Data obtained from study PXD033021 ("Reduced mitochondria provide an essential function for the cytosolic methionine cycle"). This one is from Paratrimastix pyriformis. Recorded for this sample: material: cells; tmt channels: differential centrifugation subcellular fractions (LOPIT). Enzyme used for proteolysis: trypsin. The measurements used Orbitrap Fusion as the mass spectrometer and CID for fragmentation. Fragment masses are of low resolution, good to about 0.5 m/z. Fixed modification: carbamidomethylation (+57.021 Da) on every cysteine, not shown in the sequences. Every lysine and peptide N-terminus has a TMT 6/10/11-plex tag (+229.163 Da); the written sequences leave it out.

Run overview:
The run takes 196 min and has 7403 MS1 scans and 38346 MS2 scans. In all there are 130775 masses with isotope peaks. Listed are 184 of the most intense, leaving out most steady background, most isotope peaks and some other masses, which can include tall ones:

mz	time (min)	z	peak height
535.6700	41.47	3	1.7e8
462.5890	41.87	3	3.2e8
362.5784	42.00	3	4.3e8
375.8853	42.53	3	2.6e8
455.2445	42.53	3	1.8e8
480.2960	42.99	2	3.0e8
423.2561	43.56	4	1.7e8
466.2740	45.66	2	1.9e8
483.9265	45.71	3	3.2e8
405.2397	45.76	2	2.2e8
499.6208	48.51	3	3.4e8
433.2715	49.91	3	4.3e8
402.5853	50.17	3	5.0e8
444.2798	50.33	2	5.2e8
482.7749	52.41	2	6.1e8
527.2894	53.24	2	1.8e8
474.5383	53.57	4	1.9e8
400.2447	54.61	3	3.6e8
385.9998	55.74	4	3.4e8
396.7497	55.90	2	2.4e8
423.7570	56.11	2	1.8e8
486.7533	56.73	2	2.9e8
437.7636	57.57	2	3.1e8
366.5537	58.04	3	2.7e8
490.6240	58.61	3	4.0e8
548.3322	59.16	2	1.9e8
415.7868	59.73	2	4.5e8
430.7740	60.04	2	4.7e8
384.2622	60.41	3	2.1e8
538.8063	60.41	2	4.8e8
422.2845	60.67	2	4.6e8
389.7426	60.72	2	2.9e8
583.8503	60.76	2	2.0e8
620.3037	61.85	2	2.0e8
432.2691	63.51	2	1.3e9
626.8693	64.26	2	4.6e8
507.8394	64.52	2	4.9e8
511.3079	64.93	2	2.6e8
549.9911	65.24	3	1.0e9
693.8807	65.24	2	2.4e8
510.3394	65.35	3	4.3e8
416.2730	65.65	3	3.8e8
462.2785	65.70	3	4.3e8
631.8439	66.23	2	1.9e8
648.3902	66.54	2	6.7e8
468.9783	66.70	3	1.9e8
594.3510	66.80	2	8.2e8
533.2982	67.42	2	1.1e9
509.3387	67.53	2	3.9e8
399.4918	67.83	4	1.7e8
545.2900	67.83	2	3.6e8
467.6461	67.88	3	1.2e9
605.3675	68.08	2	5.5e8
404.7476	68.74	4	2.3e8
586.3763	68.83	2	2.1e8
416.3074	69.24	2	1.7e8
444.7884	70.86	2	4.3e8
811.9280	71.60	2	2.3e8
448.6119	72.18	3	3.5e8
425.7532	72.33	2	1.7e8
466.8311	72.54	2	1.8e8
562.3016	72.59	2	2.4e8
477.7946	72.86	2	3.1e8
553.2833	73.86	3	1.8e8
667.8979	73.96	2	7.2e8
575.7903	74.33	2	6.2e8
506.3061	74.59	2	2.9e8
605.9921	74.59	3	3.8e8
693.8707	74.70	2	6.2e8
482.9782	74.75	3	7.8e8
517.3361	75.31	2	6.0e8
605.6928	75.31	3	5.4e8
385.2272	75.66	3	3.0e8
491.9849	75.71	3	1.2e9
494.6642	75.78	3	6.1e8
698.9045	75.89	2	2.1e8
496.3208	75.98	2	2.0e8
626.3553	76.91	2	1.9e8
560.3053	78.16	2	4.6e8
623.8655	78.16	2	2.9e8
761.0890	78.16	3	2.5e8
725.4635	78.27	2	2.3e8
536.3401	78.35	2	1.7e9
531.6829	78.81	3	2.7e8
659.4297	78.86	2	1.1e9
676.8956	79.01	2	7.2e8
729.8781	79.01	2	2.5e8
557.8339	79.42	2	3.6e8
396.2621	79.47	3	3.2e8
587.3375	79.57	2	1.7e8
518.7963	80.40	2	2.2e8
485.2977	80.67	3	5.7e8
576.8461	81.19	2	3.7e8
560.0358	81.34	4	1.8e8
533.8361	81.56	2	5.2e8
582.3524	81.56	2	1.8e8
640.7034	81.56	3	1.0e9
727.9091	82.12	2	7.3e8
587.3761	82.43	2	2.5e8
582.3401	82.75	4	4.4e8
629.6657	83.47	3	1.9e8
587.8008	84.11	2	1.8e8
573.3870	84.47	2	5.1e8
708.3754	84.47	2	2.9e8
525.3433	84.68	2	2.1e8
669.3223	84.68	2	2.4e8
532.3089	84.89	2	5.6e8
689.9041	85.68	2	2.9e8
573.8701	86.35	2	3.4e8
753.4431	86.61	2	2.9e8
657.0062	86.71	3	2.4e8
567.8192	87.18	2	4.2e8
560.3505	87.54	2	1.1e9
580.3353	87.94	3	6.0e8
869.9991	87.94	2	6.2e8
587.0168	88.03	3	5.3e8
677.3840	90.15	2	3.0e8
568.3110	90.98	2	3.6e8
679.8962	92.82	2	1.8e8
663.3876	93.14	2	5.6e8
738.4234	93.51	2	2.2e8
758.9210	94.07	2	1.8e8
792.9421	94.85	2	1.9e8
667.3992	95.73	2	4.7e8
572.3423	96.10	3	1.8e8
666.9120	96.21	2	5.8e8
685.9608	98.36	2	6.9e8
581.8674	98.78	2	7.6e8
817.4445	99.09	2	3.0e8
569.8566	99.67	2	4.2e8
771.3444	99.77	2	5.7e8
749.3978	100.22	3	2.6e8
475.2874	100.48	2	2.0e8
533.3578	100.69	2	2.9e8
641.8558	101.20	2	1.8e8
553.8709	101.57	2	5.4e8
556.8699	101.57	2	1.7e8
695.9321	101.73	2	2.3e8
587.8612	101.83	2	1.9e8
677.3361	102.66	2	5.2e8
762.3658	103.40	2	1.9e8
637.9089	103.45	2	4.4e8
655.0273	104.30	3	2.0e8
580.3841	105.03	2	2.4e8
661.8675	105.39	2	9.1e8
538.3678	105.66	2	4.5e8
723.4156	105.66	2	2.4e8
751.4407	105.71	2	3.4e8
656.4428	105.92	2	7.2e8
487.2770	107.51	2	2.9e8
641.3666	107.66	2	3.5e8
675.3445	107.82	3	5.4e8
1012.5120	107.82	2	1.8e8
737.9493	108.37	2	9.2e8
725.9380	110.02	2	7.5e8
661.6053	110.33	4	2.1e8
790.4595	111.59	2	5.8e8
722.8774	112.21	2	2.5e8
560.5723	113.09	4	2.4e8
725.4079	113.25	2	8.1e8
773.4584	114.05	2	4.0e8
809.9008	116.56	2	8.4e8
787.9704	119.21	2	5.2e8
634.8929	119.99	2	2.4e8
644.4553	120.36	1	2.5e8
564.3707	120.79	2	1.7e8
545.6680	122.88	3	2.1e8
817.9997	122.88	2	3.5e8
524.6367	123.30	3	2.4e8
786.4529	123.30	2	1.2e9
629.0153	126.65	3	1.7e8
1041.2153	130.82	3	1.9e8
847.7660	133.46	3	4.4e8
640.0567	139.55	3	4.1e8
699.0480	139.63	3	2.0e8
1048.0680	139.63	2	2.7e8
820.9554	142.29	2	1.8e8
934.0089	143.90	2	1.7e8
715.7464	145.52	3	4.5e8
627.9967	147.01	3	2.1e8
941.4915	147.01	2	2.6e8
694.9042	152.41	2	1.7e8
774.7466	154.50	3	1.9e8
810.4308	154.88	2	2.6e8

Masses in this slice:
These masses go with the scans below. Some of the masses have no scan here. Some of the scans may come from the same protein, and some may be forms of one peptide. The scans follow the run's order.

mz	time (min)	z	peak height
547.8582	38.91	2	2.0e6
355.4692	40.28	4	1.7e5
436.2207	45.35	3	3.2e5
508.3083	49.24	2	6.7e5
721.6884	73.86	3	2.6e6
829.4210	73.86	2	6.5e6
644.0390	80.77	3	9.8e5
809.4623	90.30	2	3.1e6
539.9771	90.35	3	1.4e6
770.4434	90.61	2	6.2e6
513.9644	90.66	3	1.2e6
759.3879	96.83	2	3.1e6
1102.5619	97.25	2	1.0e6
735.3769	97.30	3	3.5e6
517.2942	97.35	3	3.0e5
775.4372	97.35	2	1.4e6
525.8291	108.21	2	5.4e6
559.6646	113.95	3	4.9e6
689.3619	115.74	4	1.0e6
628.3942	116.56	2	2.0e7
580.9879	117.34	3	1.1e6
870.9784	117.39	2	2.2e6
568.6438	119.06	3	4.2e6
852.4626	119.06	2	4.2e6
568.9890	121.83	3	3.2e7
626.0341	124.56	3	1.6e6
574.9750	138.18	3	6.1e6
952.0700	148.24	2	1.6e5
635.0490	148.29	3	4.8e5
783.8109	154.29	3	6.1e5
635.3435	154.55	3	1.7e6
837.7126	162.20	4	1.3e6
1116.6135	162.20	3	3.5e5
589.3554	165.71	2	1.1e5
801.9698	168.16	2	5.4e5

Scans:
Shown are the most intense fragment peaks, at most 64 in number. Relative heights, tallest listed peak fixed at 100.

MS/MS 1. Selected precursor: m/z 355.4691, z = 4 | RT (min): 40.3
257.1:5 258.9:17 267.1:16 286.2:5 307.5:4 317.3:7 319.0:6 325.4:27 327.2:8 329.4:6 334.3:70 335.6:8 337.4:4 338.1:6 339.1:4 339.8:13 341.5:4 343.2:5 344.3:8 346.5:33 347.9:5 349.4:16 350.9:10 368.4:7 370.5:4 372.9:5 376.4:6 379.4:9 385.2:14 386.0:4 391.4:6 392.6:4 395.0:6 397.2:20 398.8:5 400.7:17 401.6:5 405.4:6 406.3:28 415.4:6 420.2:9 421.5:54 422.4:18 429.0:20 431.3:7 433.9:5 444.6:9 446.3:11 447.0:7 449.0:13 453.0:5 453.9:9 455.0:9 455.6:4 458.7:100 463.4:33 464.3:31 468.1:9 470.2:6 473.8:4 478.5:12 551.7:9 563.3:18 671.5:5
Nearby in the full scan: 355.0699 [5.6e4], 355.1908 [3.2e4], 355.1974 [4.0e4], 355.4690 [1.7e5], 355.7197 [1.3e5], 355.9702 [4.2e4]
Peptide: unidentified

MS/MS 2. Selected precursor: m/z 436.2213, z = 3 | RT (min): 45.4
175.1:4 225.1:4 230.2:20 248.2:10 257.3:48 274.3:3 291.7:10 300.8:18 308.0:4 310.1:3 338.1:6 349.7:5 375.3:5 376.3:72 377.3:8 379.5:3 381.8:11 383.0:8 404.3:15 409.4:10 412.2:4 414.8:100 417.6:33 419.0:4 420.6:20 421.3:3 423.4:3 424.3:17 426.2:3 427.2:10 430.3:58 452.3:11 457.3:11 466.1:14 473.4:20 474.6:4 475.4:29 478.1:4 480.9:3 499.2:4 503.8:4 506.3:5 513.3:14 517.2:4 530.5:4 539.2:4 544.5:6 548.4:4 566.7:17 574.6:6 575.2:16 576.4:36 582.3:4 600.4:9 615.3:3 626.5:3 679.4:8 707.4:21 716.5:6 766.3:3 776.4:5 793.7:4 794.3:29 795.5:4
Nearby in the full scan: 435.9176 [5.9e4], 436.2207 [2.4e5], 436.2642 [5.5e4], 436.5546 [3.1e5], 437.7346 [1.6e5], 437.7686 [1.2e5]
Peptide: no peptide assigned

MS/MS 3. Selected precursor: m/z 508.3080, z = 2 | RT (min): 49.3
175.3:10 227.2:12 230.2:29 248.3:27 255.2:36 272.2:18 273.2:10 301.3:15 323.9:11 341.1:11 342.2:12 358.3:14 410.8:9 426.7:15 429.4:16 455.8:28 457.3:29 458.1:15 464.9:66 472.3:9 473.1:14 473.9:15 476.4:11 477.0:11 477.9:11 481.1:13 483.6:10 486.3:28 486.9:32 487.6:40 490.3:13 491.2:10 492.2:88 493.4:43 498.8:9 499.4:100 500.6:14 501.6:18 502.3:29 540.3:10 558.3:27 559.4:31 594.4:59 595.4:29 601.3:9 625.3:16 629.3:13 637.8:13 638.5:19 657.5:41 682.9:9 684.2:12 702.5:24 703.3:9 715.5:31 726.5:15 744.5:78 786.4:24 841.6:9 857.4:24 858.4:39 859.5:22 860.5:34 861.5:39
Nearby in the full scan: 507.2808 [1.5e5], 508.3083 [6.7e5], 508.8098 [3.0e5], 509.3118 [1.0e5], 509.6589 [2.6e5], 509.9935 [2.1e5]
Peptide: AGVTVSPR - confident
Annotation: 175.3 y1; 272.2 y2; 559.4 y5; 715.5 y7; 301.3 b1; 457.3 b3; 558.3 b4; 657.5 b5; 744.5 b6; 255.2 y2-NH3; 342.2 y3-NH3; 540.3 b4-H2O; 726.5 b6-H2O; 429.4 a3; 358.3 b2 or y7²⁺; 499.4 parent-H2O²⁺

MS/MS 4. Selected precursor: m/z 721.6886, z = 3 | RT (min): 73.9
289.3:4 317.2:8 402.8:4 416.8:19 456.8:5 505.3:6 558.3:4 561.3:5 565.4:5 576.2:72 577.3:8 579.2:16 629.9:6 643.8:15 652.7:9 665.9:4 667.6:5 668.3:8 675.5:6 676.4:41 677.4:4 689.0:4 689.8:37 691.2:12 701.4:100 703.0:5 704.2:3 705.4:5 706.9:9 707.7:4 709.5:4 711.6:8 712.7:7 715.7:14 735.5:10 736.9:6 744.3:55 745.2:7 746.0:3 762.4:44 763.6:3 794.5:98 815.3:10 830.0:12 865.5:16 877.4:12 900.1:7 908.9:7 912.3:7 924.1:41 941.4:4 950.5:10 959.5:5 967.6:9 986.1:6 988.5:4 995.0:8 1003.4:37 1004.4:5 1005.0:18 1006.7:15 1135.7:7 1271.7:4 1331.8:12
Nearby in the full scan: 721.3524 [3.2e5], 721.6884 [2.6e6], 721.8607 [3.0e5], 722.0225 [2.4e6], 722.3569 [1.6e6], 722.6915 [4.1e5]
Peptide: SPFDRPVEEDADAASTAR - confident
Annotation: 505.3 y5; 576.2 y6; 691.2 y7; 762.4 y8; 877.4 y9; 1006.7 y10; 1135.7 y11; 1331.8 y13; 744.3 y14²⁺; 924.1 y17²⁺; 317.2 b1; 561.3 b3; 676.4 b4; 416.8 b5²⁺; 579.2 b8²⁺; 643.8 b9²⁺; 701.4 b10²⁺; 736.9 b11²⁺; 794.5 b12²⁺; 830.0 b13²⁺; 865.5 b14²⁺; 908.9 b15²⁺; 959.5 b16²⁺; 995.0 b17²⁺; 558.3 y6-H2O; 988.5 y10-H2O; 735.5 y14-H2O²⁺; 815.3 b5-NH3; 950.5 b16-H2O²⁺; 577.3 y6+i; 677.4 b4+i; 763.6 y8+i

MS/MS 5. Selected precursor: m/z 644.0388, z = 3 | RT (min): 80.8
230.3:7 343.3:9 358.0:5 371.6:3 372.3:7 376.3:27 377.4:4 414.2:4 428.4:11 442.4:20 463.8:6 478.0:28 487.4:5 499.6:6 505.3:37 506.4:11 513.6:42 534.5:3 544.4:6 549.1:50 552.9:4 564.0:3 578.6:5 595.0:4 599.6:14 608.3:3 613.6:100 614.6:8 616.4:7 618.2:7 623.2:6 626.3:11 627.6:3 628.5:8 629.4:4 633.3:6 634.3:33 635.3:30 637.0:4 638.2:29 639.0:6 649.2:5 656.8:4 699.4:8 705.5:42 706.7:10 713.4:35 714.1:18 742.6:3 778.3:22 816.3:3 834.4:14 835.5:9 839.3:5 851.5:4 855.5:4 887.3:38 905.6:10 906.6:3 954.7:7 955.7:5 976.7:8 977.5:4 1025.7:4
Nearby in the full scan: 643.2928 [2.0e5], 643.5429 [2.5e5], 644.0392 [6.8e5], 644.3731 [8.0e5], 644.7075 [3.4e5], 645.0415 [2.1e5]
Peptide: LRNELVAAEAEEK - confident
Annotation: 376.3 y1; 505.3 y2; 634.3 y3; 705.5 y4; 834.4 y5; 905.6 y6; 976.7 y7; 595.0 y9²⁺; 343.3 b1; 742.6 b4; 855.5 b5; 428.4 b5²⁺; 954.7 b6; 478.0 b6²⁺; 1025.7 b7; 513.6 b7²⁺; 549.1 b8²⁺; 613.6 b9²⁺; 713.4 b11²⁺; 778.3 b12²⁺; 487.4 y2-H2O; 616.4 y3-H2O; 638.2 parent-H2O³⁺; 377.4 y1+i; 506.4 y2+i; 835.5 y5+i; 906.6 y6+i; 977.5 y7+i

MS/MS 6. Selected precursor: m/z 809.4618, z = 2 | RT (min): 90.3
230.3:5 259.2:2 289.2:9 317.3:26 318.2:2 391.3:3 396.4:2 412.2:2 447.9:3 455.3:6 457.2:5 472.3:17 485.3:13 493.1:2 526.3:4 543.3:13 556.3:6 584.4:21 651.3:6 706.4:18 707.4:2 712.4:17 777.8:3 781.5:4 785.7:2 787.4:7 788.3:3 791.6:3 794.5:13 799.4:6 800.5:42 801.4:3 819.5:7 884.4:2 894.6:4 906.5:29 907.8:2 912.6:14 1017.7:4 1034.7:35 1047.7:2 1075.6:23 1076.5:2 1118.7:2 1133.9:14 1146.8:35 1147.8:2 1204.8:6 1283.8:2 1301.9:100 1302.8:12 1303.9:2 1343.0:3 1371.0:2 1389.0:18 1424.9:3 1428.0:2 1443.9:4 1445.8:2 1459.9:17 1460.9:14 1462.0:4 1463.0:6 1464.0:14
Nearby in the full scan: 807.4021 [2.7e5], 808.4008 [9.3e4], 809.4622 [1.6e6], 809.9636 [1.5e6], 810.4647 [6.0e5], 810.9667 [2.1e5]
Peptide: SPAVQSLYAPVTR - confident
Annotation: 472.3 y4; 543.3 y5; 706.4 y6; 819.5 y7; 906.5 y8; 1034.7 y9; 1133.9 y10; 1204.8 y11; 1301.9 y12; 651.3 y12²⁺; 317.3 b1; 485.3 b3; 584.4 b4; 712.4 b5; 799.4 b6; 912.6 b7; 1075.6 b8; 1146.8 b9; 1443.9 b12; 259.2 y2-NH3; 455.3 y4-NH3; 526.3 y5-NH3; 1283.8 y12-H2O; 396.4 b2-H2O; 781.5 b6-H2O; 894.6 b7-H2O; 289.2 a1; 1047.7 a8; 1118.7 a9; 800.5 parent-H2O²⁺; 707.4 y6+i; 1076.5 b8+i; 1147.8 b9+i; 1302.8 y12+i

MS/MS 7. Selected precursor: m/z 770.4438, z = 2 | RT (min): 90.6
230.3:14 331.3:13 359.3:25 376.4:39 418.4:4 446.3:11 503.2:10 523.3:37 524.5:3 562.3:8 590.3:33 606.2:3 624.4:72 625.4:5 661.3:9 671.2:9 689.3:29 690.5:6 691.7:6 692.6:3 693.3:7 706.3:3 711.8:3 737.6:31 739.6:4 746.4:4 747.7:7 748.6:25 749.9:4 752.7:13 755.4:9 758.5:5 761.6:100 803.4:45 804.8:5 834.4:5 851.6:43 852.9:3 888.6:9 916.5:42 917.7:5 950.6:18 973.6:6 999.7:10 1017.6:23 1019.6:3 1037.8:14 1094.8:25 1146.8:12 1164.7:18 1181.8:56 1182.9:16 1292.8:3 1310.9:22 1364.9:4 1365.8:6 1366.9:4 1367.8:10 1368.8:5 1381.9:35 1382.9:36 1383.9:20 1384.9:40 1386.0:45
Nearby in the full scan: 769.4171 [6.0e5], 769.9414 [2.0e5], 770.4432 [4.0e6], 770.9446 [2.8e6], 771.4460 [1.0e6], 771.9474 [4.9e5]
Peptide: ESGSVNITFK - confident
Annotation: 376.4 y1; 523.3 y2; 624.4 y3; 737.6 y4; 851.6 y5; 950.6 y6; 1037.8 y7; 1094.8 y8; 1181.8 y9; 359.3 b1; 446.3 b2; 503.2 b3; 590.3 b4; 689.3 b5; 803.4 b6; 916.5 b7; 1017.6 b8; 1164.7 b9; 834.4 y5-NH3; 1019.6 y7-H2O; 999.7 b8-H2O; 1146.8 b9-H2O; 331.3 a1; 418.4 a2; 562.3 a4; 661.3 a5; 761.6 parent-H2O²⁺; 524.5 y2+i; 625.4 y3+i; 917.7 b7+i; 1182.9 y9+i

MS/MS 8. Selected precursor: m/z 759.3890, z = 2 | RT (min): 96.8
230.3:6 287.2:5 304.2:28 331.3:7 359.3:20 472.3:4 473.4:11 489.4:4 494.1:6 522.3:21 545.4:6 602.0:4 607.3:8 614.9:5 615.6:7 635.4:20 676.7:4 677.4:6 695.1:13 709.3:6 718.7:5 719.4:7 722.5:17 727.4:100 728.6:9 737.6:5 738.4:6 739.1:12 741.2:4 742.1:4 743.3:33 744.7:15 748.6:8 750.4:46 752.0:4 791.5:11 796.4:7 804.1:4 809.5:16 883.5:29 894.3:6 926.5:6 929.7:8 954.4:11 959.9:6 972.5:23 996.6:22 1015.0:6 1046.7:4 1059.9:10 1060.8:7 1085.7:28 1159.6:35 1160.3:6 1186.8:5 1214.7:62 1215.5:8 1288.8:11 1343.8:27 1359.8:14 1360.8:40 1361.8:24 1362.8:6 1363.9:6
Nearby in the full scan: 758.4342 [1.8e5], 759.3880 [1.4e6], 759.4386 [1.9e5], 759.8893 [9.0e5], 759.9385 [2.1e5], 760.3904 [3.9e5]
Peptide: EYISSYLEER - confident
Annotation: 304.2 y2; 709.3 y5; 796.4 y6; 883.5 y7; 996.6 y8; 1159.6 y9; 359.3 b1; 522.3 b2; 635.4 b3; 722.5 b4; 809.5 b5; 972.5 b6; 1085.7 b7; 1214.7 b8; 1343.8 b9; 287.2 y2-NH3; 791.5 b5-H2O; 331.3 a1; 1186.8 a8; 750.4 parent-H2O²⁺

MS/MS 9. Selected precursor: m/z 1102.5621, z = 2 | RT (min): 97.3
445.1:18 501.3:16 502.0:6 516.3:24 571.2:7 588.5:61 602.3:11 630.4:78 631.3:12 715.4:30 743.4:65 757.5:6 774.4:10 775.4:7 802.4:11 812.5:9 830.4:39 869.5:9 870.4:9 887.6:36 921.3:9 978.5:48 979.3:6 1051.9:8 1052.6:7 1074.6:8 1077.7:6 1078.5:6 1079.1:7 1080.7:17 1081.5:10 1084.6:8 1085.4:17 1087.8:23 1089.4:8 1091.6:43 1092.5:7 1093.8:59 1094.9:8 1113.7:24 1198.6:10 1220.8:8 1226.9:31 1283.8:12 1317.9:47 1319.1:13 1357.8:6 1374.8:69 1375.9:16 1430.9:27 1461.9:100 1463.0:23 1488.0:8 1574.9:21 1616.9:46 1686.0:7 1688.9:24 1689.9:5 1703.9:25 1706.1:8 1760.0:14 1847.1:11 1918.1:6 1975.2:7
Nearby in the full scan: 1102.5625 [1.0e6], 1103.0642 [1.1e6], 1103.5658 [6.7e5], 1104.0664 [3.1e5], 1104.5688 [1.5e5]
Peptide: GASANLSGPELGFGESPQTR - confident
Annotation: 501.3 y4; 588.5 y5; 774.4 y7; 921.3 y8; 978.5 y9; 1091.6 y10; 1220.8 y11; 1317.9 y12; 1374.8 y13; 1461.9 y14; 1574.9 y15; 1688.9 y16; 1760.0 y17; 1847.1 y18; 1918.1 y19; 445.1 b3; 516.3 b4; 630.4 b5; 743.4 b6; 830.4 b7; 887.6 b8; 1113.7 b10; 1226.9 b11; 1283.8 b12; 1430.9 b13; 1488.0 b14; 1616.9 b15; 1703.9 b16; 571.2 y5-NH3; 757.5 y7-NH3; 1074.6 y10-NH3; 1357.8 y13-NH3; 812.5 b7-H2O; 869.5 b8-H2O; 1686.0 b16-H2O; 715.4 a6; 802.4 a7; 1093.8 parent-H2O²⁺; 631.3 b5+i; 979.3 y9+i; 1092.5 y10+i; 1375.9 y13+i; 1463.0 y14+i; 1689.9 y16+i

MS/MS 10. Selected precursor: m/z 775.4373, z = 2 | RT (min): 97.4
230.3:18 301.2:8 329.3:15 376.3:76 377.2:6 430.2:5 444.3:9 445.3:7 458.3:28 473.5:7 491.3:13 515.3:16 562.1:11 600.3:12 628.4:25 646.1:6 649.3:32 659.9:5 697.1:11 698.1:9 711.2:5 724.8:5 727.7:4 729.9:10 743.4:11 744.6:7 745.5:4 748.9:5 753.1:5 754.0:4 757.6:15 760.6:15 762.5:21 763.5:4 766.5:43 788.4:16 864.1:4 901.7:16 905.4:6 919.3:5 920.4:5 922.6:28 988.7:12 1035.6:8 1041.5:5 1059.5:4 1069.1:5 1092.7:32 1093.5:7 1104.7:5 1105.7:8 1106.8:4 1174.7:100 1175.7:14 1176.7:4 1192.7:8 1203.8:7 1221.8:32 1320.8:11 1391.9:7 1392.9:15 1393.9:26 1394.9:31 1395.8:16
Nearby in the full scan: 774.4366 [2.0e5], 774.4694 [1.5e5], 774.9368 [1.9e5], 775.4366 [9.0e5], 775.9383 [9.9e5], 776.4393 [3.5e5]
Peptide: VEGLCLSADK - confident
Annotation: 376.3 y1; 491.3 y2; 562.1 y3; 649.3 y4; 762.5 y5; 922.6 y6; 1035.6 y7; 1092.7 y8; 1221.8 y9; 329.3 b1; 458.3 b2; 515.3 b3; 628.4 b4; 788.4 b5; 901.7 b6; 988.7 b7; 1059.5 b8; 1174.7 b9; 473.5 y2-H2O; 905.4 y6-NH3; 1203.8 y9-H2O; 1041.5 b8-H2O; 301.2 a1; 430.2 a2; 600.3 a4; 766.5 parent-H2O²⁺; 377.2 y1+i; 763.5 y5+i; 1093.5 y8+i; 1175.7 b9+i

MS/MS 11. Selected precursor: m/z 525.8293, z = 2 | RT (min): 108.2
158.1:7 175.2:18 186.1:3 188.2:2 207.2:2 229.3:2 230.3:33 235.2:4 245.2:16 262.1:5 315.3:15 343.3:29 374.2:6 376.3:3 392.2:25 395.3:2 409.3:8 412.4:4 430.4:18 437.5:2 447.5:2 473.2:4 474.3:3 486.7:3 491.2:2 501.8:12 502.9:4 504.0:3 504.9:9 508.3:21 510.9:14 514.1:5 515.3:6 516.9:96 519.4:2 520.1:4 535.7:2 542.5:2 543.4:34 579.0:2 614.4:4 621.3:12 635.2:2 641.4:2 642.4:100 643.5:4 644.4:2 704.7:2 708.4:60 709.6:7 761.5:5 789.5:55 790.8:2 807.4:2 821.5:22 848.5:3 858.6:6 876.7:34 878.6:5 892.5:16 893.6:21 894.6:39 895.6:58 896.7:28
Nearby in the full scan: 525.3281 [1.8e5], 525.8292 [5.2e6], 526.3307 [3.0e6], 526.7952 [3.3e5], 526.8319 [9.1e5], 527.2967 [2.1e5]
Peptide: LSLVFSR - confident
Annotation: 175.2 y1; 262.1 y2; 409.3 y3; 508.3 y4; 621.3 y5; 708.4 y6; 343.3 b1; 430.4 b2; 543.4 b3; 642.4 b4; 789.5 b5; 876.7 b6; 158.1 y1-NH3; 245.2 y2-NH3; 392.2 y3-NH3; 491.2 y4-NH3; 412.4 b2-H2O; 858.6 b6-H2O; 315.3 a1; 761.5 a5; 848.5 a6; 516.9 parent-H2O²⁺; 643.5 b4+i; 709.6 y6+i

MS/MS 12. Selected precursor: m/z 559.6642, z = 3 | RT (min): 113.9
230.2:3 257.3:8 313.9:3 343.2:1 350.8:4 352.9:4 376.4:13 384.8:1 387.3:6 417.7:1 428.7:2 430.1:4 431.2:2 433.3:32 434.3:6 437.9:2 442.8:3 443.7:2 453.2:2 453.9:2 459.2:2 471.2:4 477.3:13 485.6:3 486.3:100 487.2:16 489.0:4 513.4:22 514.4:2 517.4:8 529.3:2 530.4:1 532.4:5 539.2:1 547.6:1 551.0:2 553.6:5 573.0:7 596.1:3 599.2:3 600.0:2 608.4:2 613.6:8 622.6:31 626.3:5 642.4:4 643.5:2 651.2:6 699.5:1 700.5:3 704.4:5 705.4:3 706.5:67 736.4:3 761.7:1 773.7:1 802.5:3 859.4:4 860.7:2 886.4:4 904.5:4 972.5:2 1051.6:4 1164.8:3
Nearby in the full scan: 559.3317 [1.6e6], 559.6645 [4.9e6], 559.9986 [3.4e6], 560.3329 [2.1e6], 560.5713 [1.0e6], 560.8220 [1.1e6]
Peptide: LFTDPTFLHK - confident
Annotation: 376.4 y1; 513.4 y2; 257.3 y2²⁺; 626.3 y3; 313.9 y3²⁺; 387.3 y4²⁺; 437.9 y5²⁺; 486.3 y6²⁺; 706.5 b4; 904.5 b6; 1051.6 b7; 1164.8 b8; 477.3 y6-H2O²⁺; 517.4 b7-H2O²⁺; 514.4 y2+i

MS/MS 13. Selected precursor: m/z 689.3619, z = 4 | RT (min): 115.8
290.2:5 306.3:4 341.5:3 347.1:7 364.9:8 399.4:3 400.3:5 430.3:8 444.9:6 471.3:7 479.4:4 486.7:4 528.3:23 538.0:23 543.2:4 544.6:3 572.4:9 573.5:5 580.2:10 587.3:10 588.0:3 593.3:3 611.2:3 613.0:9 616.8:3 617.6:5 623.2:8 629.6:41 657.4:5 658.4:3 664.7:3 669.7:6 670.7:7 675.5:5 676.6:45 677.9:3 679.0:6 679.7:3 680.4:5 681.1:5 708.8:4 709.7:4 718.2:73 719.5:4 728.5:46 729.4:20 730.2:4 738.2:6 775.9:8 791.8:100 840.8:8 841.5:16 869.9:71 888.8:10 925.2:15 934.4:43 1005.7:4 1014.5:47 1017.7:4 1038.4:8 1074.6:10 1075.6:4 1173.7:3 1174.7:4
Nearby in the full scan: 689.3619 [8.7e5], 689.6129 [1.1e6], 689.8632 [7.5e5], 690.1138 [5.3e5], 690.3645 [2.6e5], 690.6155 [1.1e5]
Peptide: AVATGVCEGVFPLHDYEHLAALR - confident
Annotation: 430.3 y4; 680.4 y6; 613.0 y10²⁺; 718.2 y12²⁺; 791.8 y13²⁺; 528.3 y13³⁺; 840.8 y14²⁺; 869.9 y15²⁺; 580.2 y15³⁺; 934.4 y16²⁺; 1014.5 y17²⁺; 676.6 y17³⁺; 400.3 b2; 471.3 b3; 572.4 b4; 629.6 b5; 728.5 b6; 364.9 b6²⁺; 888.8 b7; 1017.7 b8; 1074.6 b9; 538.0 b9²⁺; 1173.7 b10; 587.3 b10²⁺; 1038.4 b17²⁺; 775.9 b19³⁺; 925.2 y16-H2O²⁺; 729.4 b6+i; 1075.6 b9+i

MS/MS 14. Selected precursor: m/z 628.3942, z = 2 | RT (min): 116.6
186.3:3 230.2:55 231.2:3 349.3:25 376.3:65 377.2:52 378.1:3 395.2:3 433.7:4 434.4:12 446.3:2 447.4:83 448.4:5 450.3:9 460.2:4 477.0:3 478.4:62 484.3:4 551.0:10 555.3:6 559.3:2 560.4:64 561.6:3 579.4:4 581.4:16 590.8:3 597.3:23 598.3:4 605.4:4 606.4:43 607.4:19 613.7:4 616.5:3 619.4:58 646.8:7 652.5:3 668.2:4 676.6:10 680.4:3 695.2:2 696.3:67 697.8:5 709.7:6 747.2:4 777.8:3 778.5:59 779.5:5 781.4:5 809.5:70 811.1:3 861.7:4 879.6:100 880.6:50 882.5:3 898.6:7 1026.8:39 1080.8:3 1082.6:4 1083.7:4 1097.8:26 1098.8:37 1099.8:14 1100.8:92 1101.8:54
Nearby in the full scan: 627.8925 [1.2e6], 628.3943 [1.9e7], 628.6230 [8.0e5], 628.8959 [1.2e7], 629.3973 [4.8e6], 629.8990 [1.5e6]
Peptide: FTFALAK - confident
Annotation: 376.3 y1; 447.4 y2; 560.4 y3; 778.5 y5; 879.6 y6; 478.4 b2; 696.3 b4; 809.5 b5; 861.7 y6-H2O; 460.2 b2-H2O; 349.3 a1; 450.3 a2; 597.3 a3; 619.4 parent-H2O²⁺; 448.4 y2+i; 561.6 y3+i; 779.5 y5+i

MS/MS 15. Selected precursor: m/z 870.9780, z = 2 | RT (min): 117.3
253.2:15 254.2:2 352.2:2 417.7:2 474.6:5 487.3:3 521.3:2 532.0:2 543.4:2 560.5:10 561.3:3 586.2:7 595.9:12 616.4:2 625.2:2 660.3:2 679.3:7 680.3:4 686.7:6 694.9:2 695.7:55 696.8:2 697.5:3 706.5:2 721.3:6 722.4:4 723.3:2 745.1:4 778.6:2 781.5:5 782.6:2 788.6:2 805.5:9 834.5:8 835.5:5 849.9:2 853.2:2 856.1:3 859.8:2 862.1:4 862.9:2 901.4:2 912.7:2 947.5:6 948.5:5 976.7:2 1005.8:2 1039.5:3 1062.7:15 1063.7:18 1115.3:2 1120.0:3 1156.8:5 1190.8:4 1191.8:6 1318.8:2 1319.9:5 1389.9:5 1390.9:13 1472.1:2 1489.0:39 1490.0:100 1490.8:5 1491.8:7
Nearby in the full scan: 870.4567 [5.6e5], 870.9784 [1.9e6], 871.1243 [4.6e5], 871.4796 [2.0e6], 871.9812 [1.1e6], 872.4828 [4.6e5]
Peptide: YGATVLLDGAQAVPH - confident
Annotation: 253.2 y2; 352.2 y3; 679.3 y7; 560.5 y11²⁺; 721.3 b5; 834.5 b6; 947.5 b7; 1062.7 b8; 1190.8 b10; 1318.8 b11; 1389.9 b12; 1489.0 b13; 862.1 parent-H2O²⁺; 680.3 y7+i; 835.5 b6+i

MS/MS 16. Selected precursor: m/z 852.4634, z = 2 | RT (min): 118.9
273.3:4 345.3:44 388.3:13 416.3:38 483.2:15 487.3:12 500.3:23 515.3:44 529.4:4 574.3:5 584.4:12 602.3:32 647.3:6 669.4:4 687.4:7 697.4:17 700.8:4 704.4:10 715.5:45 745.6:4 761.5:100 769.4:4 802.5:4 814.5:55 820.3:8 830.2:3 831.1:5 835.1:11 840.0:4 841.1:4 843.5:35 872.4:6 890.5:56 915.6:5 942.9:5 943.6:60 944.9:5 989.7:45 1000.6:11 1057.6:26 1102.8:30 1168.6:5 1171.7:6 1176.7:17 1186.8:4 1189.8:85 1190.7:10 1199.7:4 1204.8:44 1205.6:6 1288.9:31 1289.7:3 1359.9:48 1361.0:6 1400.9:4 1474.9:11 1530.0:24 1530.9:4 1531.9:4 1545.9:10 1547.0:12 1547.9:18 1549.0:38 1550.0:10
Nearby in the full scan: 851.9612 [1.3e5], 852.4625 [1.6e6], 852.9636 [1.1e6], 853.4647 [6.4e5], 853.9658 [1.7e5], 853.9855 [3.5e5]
Peptide: DAVSLVEGGFPVER - confident
Annotation: 500.3 y4; 647.3 y5; 704.4 y6; 761.5 y7; 890.5 y8; 989.7 y9; 1102.8 y10; 1189.8 y11; 1288.9 y12; 1359.9 y13; 345.3 b1; 416.3 b2; 515.3 b3; 602.3 b4; 715.5 b5; 814.5 b6; 943.6 b7; 1000.6 b8; 1057.6 b9; 1204.8 b10; 1400.9 b12; 1530.0 b13; 483.2 y4-NH3; 872.4 y8-H2O; 1171.7 y11-H2O; 584.4 b4-H2O; 697.4 b5-H2O; 1186.8 b10-H2O; 388.3 a2; 487.3 a3; 574.3 a4; 915.6 a7; 1176.7 a10; 843.5 parent-H2O²⁺; 1190.7 y11+i; 1205.6 b10+i; 1289.7 y12+i; 1361.0 y13+i; 1530.9 b13+i

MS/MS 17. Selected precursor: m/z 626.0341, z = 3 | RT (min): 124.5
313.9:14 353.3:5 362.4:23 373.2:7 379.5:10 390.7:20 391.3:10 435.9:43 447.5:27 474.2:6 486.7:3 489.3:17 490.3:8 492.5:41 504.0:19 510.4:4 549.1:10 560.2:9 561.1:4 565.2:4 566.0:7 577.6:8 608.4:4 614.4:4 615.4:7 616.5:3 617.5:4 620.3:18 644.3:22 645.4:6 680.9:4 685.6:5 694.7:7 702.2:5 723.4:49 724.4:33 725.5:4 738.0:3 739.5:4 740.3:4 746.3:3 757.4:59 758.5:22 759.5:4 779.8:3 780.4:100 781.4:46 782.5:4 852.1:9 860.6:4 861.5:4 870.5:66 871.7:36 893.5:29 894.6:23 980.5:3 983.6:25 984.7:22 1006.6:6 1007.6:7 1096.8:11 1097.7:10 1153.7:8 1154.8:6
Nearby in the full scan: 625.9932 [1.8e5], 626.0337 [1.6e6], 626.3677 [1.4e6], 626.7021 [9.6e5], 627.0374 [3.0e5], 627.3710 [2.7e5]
Peptide: EDGLLLLLGPHSNLR - confident
Annotation: 489.3 y4; 313.9 y5²⁺; 723.4 y6; 362.4 y6²⁺; 780.4 y7; 390.7 y7²⁺; 893.5 y8; 447.5 y8²⁺; 1006.6 y9; 504.0 y9²⁺; 560.2 y10²⁺; 474.2 b2; 644.3 b4; 757.4 b5; 870.5 b6; 435.9 b6²⁺; 983.6 b7; 492.5 b7²⁺; 1096.8 b8; 549.1 b8²⁺; 1153.7 b9; 738.0 b12²⁺; 620.3 parent-H2O³⁺; 645.4 b4+i; 758.5 b5+i; 781.4 y7+i; 871.7 b6+i; 1154.8 b9+i

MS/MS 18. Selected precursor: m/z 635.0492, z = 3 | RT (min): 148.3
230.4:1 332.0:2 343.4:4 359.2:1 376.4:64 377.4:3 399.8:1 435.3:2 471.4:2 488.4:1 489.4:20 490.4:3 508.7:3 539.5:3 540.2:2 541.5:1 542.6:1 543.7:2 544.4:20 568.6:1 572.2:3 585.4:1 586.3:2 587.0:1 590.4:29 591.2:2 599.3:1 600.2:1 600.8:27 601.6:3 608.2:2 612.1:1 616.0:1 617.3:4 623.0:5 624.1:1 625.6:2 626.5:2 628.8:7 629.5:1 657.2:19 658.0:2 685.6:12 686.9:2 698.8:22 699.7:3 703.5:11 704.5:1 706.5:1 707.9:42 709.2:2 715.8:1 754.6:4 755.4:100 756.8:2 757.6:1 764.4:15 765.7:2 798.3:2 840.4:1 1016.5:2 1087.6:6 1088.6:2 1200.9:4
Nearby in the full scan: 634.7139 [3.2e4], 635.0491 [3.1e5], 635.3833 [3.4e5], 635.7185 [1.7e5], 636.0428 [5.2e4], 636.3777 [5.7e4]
Peptide: WAVVSEDAILTLK - confident
Annotation: 376.4 y1; 489.4 y2; 590.4 y3; 703.5 y4; 508.7 b7²⁺; 1087.6 b8; 544.4 b8²⁺; 600.8 b9²⁺; 657.2 b10²⁺; 707.9 b11²⁺; 764.4 b12²⁺; 698.8 b11-H2O²⁺; 755.4 b12-H2O²⁺; 685.6 b4 or y4-H2O; 377.4 y1+i; 490.4 y2+i; 591.2 y3+i; 704.5 y4+i; 1088.6 b8+i

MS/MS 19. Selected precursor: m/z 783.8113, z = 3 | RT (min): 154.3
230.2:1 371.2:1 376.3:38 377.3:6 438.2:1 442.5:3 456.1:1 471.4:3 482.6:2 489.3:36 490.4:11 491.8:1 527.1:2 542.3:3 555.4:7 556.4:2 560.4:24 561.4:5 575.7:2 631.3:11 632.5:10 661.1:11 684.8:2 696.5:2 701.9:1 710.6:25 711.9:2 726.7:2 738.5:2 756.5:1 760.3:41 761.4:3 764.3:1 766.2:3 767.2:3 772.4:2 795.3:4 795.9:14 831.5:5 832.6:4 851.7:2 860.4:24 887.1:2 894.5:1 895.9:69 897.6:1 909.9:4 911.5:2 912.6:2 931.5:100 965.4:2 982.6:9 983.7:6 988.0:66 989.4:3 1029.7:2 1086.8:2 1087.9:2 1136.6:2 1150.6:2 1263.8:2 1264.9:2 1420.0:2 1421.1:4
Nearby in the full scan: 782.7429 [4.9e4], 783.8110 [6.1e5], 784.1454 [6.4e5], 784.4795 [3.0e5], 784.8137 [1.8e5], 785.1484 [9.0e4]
Peptide: VLLPDGSAPALGVVAEAAIK - confident
Annotation: 376.3 y1; 489.3 y2; 560.4 y3; 631.3 y4; 831.5 y6; 1029.7 y8; 442.5 b2; 555.4 b3; 911.5 b7; 982.6 b8; 1150.6 b10; 1263.8 b11; 661.1 b12²⁺; 710.6 b13²⁺; 795.9 b15²⁺; 860.4 b16²⁺; 895.9 b17²⁺; 931.5 b18²⁺; 988.0 b19²⁺; 471.4 y2-H2O; 542.3 y3-H2O; 760.3 b14²⁺ or y5; 377.3 y1+i; 490.4 y2+i; 556.4 b3+i; 561.4 y3+i; 983.7 b8+i

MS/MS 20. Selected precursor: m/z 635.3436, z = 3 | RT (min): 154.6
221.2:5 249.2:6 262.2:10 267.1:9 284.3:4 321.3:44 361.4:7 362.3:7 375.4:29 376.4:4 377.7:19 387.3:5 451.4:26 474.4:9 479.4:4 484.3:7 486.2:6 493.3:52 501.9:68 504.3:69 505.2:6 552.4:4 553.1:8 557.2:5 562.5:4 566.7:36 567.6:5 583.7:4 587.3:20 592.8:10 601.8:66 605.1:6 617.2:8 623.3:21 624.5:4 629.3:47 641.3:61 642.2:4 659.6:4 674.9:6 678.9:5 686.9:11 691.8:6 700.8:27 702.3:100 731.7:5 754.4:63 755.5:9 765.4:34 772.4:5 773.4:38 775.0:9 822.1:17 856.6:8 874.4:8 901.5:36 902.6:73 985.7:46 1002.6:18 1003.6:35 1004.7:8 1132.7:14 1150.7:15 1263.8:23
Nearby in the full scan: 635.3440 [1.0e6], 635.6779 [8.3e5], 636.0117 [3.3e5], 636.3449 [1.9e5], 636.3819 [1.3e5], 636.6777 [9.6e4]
Peptide: MLLDAETFLHELSR - confident
Annotation: 262.2 y2; 375.4 y3; 504.3 y4; 641.3 y5; 321.3 y5²⁺; 754.4 y6; 377.7 y6²⁺; 901.5 y7; 451.4 y7²⁺; 1002.6 y8; 501.9 y8²⁺; 601.8 y10²⁺; 659.6 y11²⁺; 772.4 y13²⁺; 474.4 b2; 587.3 b3; 702.3 b4; 773.4 b5; 902.6 b6; 1003.6 b7; 1150.7 b8; 1263.8 b9; 700.8 b10²⁺; 765.4 b11²⁺; 822.1 b12²⁺; 486.2 y4-H2O; 592.8 y10-H2O²⁺; 856.6 b13-H2O²⁺; 874.4 a6; 566.7 y9²⁺ or b8-H2O²⁺; 623.3 y5-H2O or b9-H2O²⁺; 629.3 parent-H2O³⁺; 376.4 y3+i; 505.2 y4+i; 642.2 y5+i; 755.5 y6+i; 1004.7 b7+i

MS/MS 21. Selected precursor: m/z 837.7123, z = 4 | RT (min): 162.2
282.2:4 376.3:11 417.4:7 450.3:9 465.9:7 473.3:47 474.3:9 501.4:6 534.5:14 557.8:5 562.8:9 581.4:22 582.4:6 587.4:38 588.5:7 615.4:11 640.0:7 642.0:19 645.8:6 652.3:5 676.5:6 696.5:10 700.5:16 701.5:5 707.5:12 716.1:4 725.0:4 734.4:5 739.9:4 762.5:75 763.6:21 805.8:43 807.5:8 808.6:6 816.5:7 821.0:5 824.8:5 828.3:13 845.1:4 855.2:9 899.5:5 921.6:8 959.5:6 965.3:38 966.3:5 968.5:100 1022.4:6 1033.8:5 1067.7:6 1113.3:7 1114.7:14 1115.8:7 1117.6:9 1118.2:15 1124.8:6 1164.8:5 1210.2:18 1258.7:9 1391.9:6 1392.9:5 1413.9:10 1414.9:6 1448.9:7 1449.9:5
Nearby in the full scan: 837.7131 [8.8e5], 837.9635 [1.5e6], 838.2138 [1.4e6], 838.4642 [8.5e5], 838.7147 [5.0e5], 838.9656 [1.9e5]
Peptide: LSANFAPPSPAMPEPLFNLGPAAQLNPK - confident
Annotation: 376.3 y1; 473.3 y2; 587.4 y3; 700.5 y4; 899.5 y6; 450.3 y6²⁺; 1067.7 y8; 534.5 y8²⁺; 562.8 y9²⁺; 676.5 y11²⁺; 855.2 y14²⁺; 968.5 y16²⁺; 1033.8 y17²⁺; 1117.6 y19²⁺; 501.4 b3; 615.4 b4; 762.5 b5; 1114.7 b9; 642.0 b11²⁺; 707.5 b12²⁺; 816.5 b6-NH3; 734.4 a5; 474.3 y2+i; 588.5 y3+i; 701.5 y4+i; 763.6 b5+i; 1115.8 b9+i

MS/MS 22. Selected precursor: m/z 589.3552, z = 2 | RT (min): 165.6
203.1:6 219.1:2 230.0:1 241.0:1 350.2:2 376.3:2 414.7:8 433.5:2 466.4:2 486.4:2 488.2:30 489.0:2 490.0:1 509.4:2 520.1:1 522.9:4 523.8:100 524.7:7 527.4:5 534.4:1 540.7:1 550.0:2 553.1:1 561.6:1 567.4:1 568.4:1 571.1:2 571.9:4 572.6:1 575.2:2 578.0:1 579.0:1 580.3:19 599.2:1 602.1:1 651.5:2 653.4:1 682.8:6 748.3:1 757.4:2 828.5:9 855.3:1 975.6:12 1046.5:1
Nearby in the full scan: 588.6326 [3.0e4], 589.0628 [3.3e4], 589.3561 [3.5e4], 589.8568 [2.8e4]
Peptide: ALLTEAFAL - confident
Annotation: 203.1 y2; 527.4 b3; 828.5 b6; 975.6 b7; 580.3 parent-H2O²⁺

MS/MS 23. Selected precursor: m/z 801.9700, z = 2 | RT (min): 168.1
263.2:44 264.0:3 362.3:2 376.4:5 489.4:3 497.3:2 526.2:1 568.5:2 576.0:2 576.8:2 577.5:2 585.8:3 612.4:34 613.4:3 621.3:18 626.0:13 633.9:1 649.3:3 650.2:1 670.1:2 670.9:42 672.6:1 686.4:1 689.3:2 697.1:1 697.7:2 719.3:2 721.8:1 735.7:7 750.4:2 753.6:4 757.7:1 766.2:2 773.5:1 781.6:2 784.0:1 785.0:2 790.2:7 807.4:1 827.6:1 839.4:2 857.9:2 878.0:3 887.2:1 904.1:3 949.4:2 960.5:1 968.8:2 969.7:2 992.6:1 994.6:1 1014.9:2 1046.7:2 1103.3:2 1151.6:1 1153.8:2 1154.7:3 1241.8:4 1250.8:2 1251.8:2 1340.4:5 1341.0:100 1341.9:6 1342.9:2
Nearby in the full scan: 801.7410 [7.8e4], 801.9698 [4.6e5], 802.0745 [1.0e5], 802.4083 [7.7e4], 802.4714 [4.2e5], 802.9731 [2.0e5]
Peptide: LIVGNITETAVPF - possible
Annotation: 263.2 y2; 612.4 b4; 839.4 b6; 1241.8 b10; 1341.0 b11; 1153.8 b9-NH3; 613.4 b4+i; 1341.9 b11+i

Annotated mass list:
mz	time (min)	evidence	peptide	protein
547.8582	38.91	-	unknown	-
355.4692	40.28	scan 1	unknown	-
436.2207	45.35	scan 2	unknown	-
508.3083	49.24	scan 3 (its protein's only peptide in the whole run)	AGVTVSPR	EF-hand domain-containing protein (A0ABQ8U7M8) (rests on one peptide)
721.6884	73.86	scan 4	SPFDRPVEEDADAASTAR	Protein kinase domain-containing protein (A0ABQ8UM37)
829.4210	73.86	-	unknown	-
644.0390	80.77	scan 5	LRNELVAAEAEEK	Meiosis-specific nuclear structural protein 1 (A0ABQ8UR29)
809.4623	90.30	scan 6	SPAVQSLYAPVTR	Cation/H+ exchanger protein 1 (A0ABQ8U7P9)
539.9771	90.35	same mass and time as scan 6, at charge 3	SPAVQSLYAPVTR	Cation/H+ exchanger protein 1 (A0ABQ8U7P9)
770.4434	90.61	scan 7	ESGSVNITFK	Signal recognition particle 14 kDa protein (A0ABQ8UGI8)
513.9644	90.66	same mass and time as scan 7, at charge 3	ESGSVNITFK	Signal recognition particle 14 kDa protein (A0ABQ8UGI8)
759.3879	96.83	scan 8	EYISSYLEER	Meiosis-specific nuclear structural protein 1 (A0ABQ8UR29)
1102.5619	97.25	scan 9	GASANLSGPELGFGESPQTR	Cation/H+ exchanger protein 1 (A0ABQ8U7P9)
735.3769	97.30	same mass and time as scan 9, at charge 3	GASANLSGPELGFGESPQTR	Cation/H+ exchanger protein 1 (A0ABQ8U7P9)
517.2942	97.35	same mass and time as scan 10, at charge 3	VEGLCLSADK	cysteine desulfurase (A0ABQ8UT33)
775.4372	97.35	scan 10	VEGLCLSADK	cysteine desulfurase (A0ABQ8UT33)
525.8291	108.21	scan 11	LSLVFSR	cysteine desulfurase (A0ABQ8UT33)
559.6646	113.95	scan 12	LFTDPTFLHK	Cation/H+ exchanger protein 1 (A0ABQ8U7P9)
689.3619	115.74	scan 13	AVATGVCEGVFPLHDYEHLAALR	Transmembrane protein 16H (A0ABQ8UP45)
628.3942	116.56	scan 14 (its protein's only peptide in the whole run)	FTFALAK	RNA polymerase (A0ABQ8UP68) (rests on one peptide)
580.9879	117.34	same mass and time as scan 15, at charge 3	YGATVLLDGAQAVPH	cysteine desulfurase (A0ABQ8UT33)
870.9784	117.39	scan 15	YGATVLLDGAQAVPH	cysteine desulfurase (A0ABQ8UT33)
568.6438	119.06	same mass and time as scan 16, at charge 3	DAVSLVEGGFPVER	cysteine desulfurase (A0ABQ8UT33)
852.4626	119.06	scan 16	DAVSLVEGGFPVER	cysteine desulfurase (A0ABQ8UT33)
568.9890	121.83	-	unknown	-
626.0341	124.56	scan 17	EDGLLLLLGPHSNLR	cysteine desulfurase (A0ABQ8UT33)
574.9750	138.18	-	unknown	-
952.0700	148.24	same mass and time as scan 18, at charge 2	WAVVSEDAILTLK	Transmembrane protein 16H (A0ABQ8UP45)
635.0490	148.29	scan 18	WAVVSEDAILTLK	Transmembrane protein 16H (A0ABQ8UP45)
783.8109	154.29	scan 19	VLLPDGSAPALGVVAEAAIK	Protein kinase domain-containing protein (A0ABQ8UM37)
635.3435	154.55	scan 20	MLLDAETFLHELSR	Signal recognition particle 14 kDa protein (A0ABQ8UGI8)
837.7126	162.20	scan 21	LSANFAPPSPAMPEPLFNLGPAAQLNPK	cysteine desulfurase (A0ABQ8UT33)
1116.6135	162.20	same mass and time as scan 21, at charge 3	LSANFAPPSPAMPEPLFNLGPAAQLNPK	cysteine desulfurase (A0ABQ8UT33)
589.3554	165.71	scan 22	ALLTEAFAL	cysteine desulfurase (A0ABQ8UT33)
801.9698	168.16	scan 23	LIVGNITETAVPF (only a guess)	Transmembrane protein 16H (A0ABQ8UP45), if the peptide is right

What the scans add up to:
- Scans 4 and 19: 2 peptides of Protein kinase domain-containing protein (PAPYR_3633, A0ABQ8UM37). These scans cover residues 307-324 and 2885-2904 of its 4056 residues.
- Scans 5 and 8: 2 peptides of Meiosis-specific nuclear structural protein 1 (PAPYR_3544, A0ABQ8UR29). These scans cover residues 201-210 and 314-326 of its 609 residues.
- Scans 6, 9 and 12: 3 peptides of Cation/H+ exchanger protein 1 (PAPYR_9702, A0ABQ8U7P9). These scans cover residues 106-118, 479-488 and 600-619 of its 1745 residues.
- Scans 7 and 20: 2 peptides of Signal recognition particle 14 kDa protein (PAPYR_5920, A0ABQ8UGI8). These scans cover residues 1-14 and 21-30 of its 110 residues.
- Scans 10, 11, 15, 16, 17, 21 and 22: 7 peptides of cysteine desulfurase (PAPYR_904, A0ABQ8UT33). These scans cover residues 364-388, 517-525, 558-599, 789-803 and 1111-1117 of its 1246 residues.
- Scans 13 and 18: 2 peptides of Transmembrane protein 16H (PAPYR_3240, A0ABQ8UP45). These scans cover residues 42-54 and 408-430 of its 1027 residues. Scan 23 may belong here too.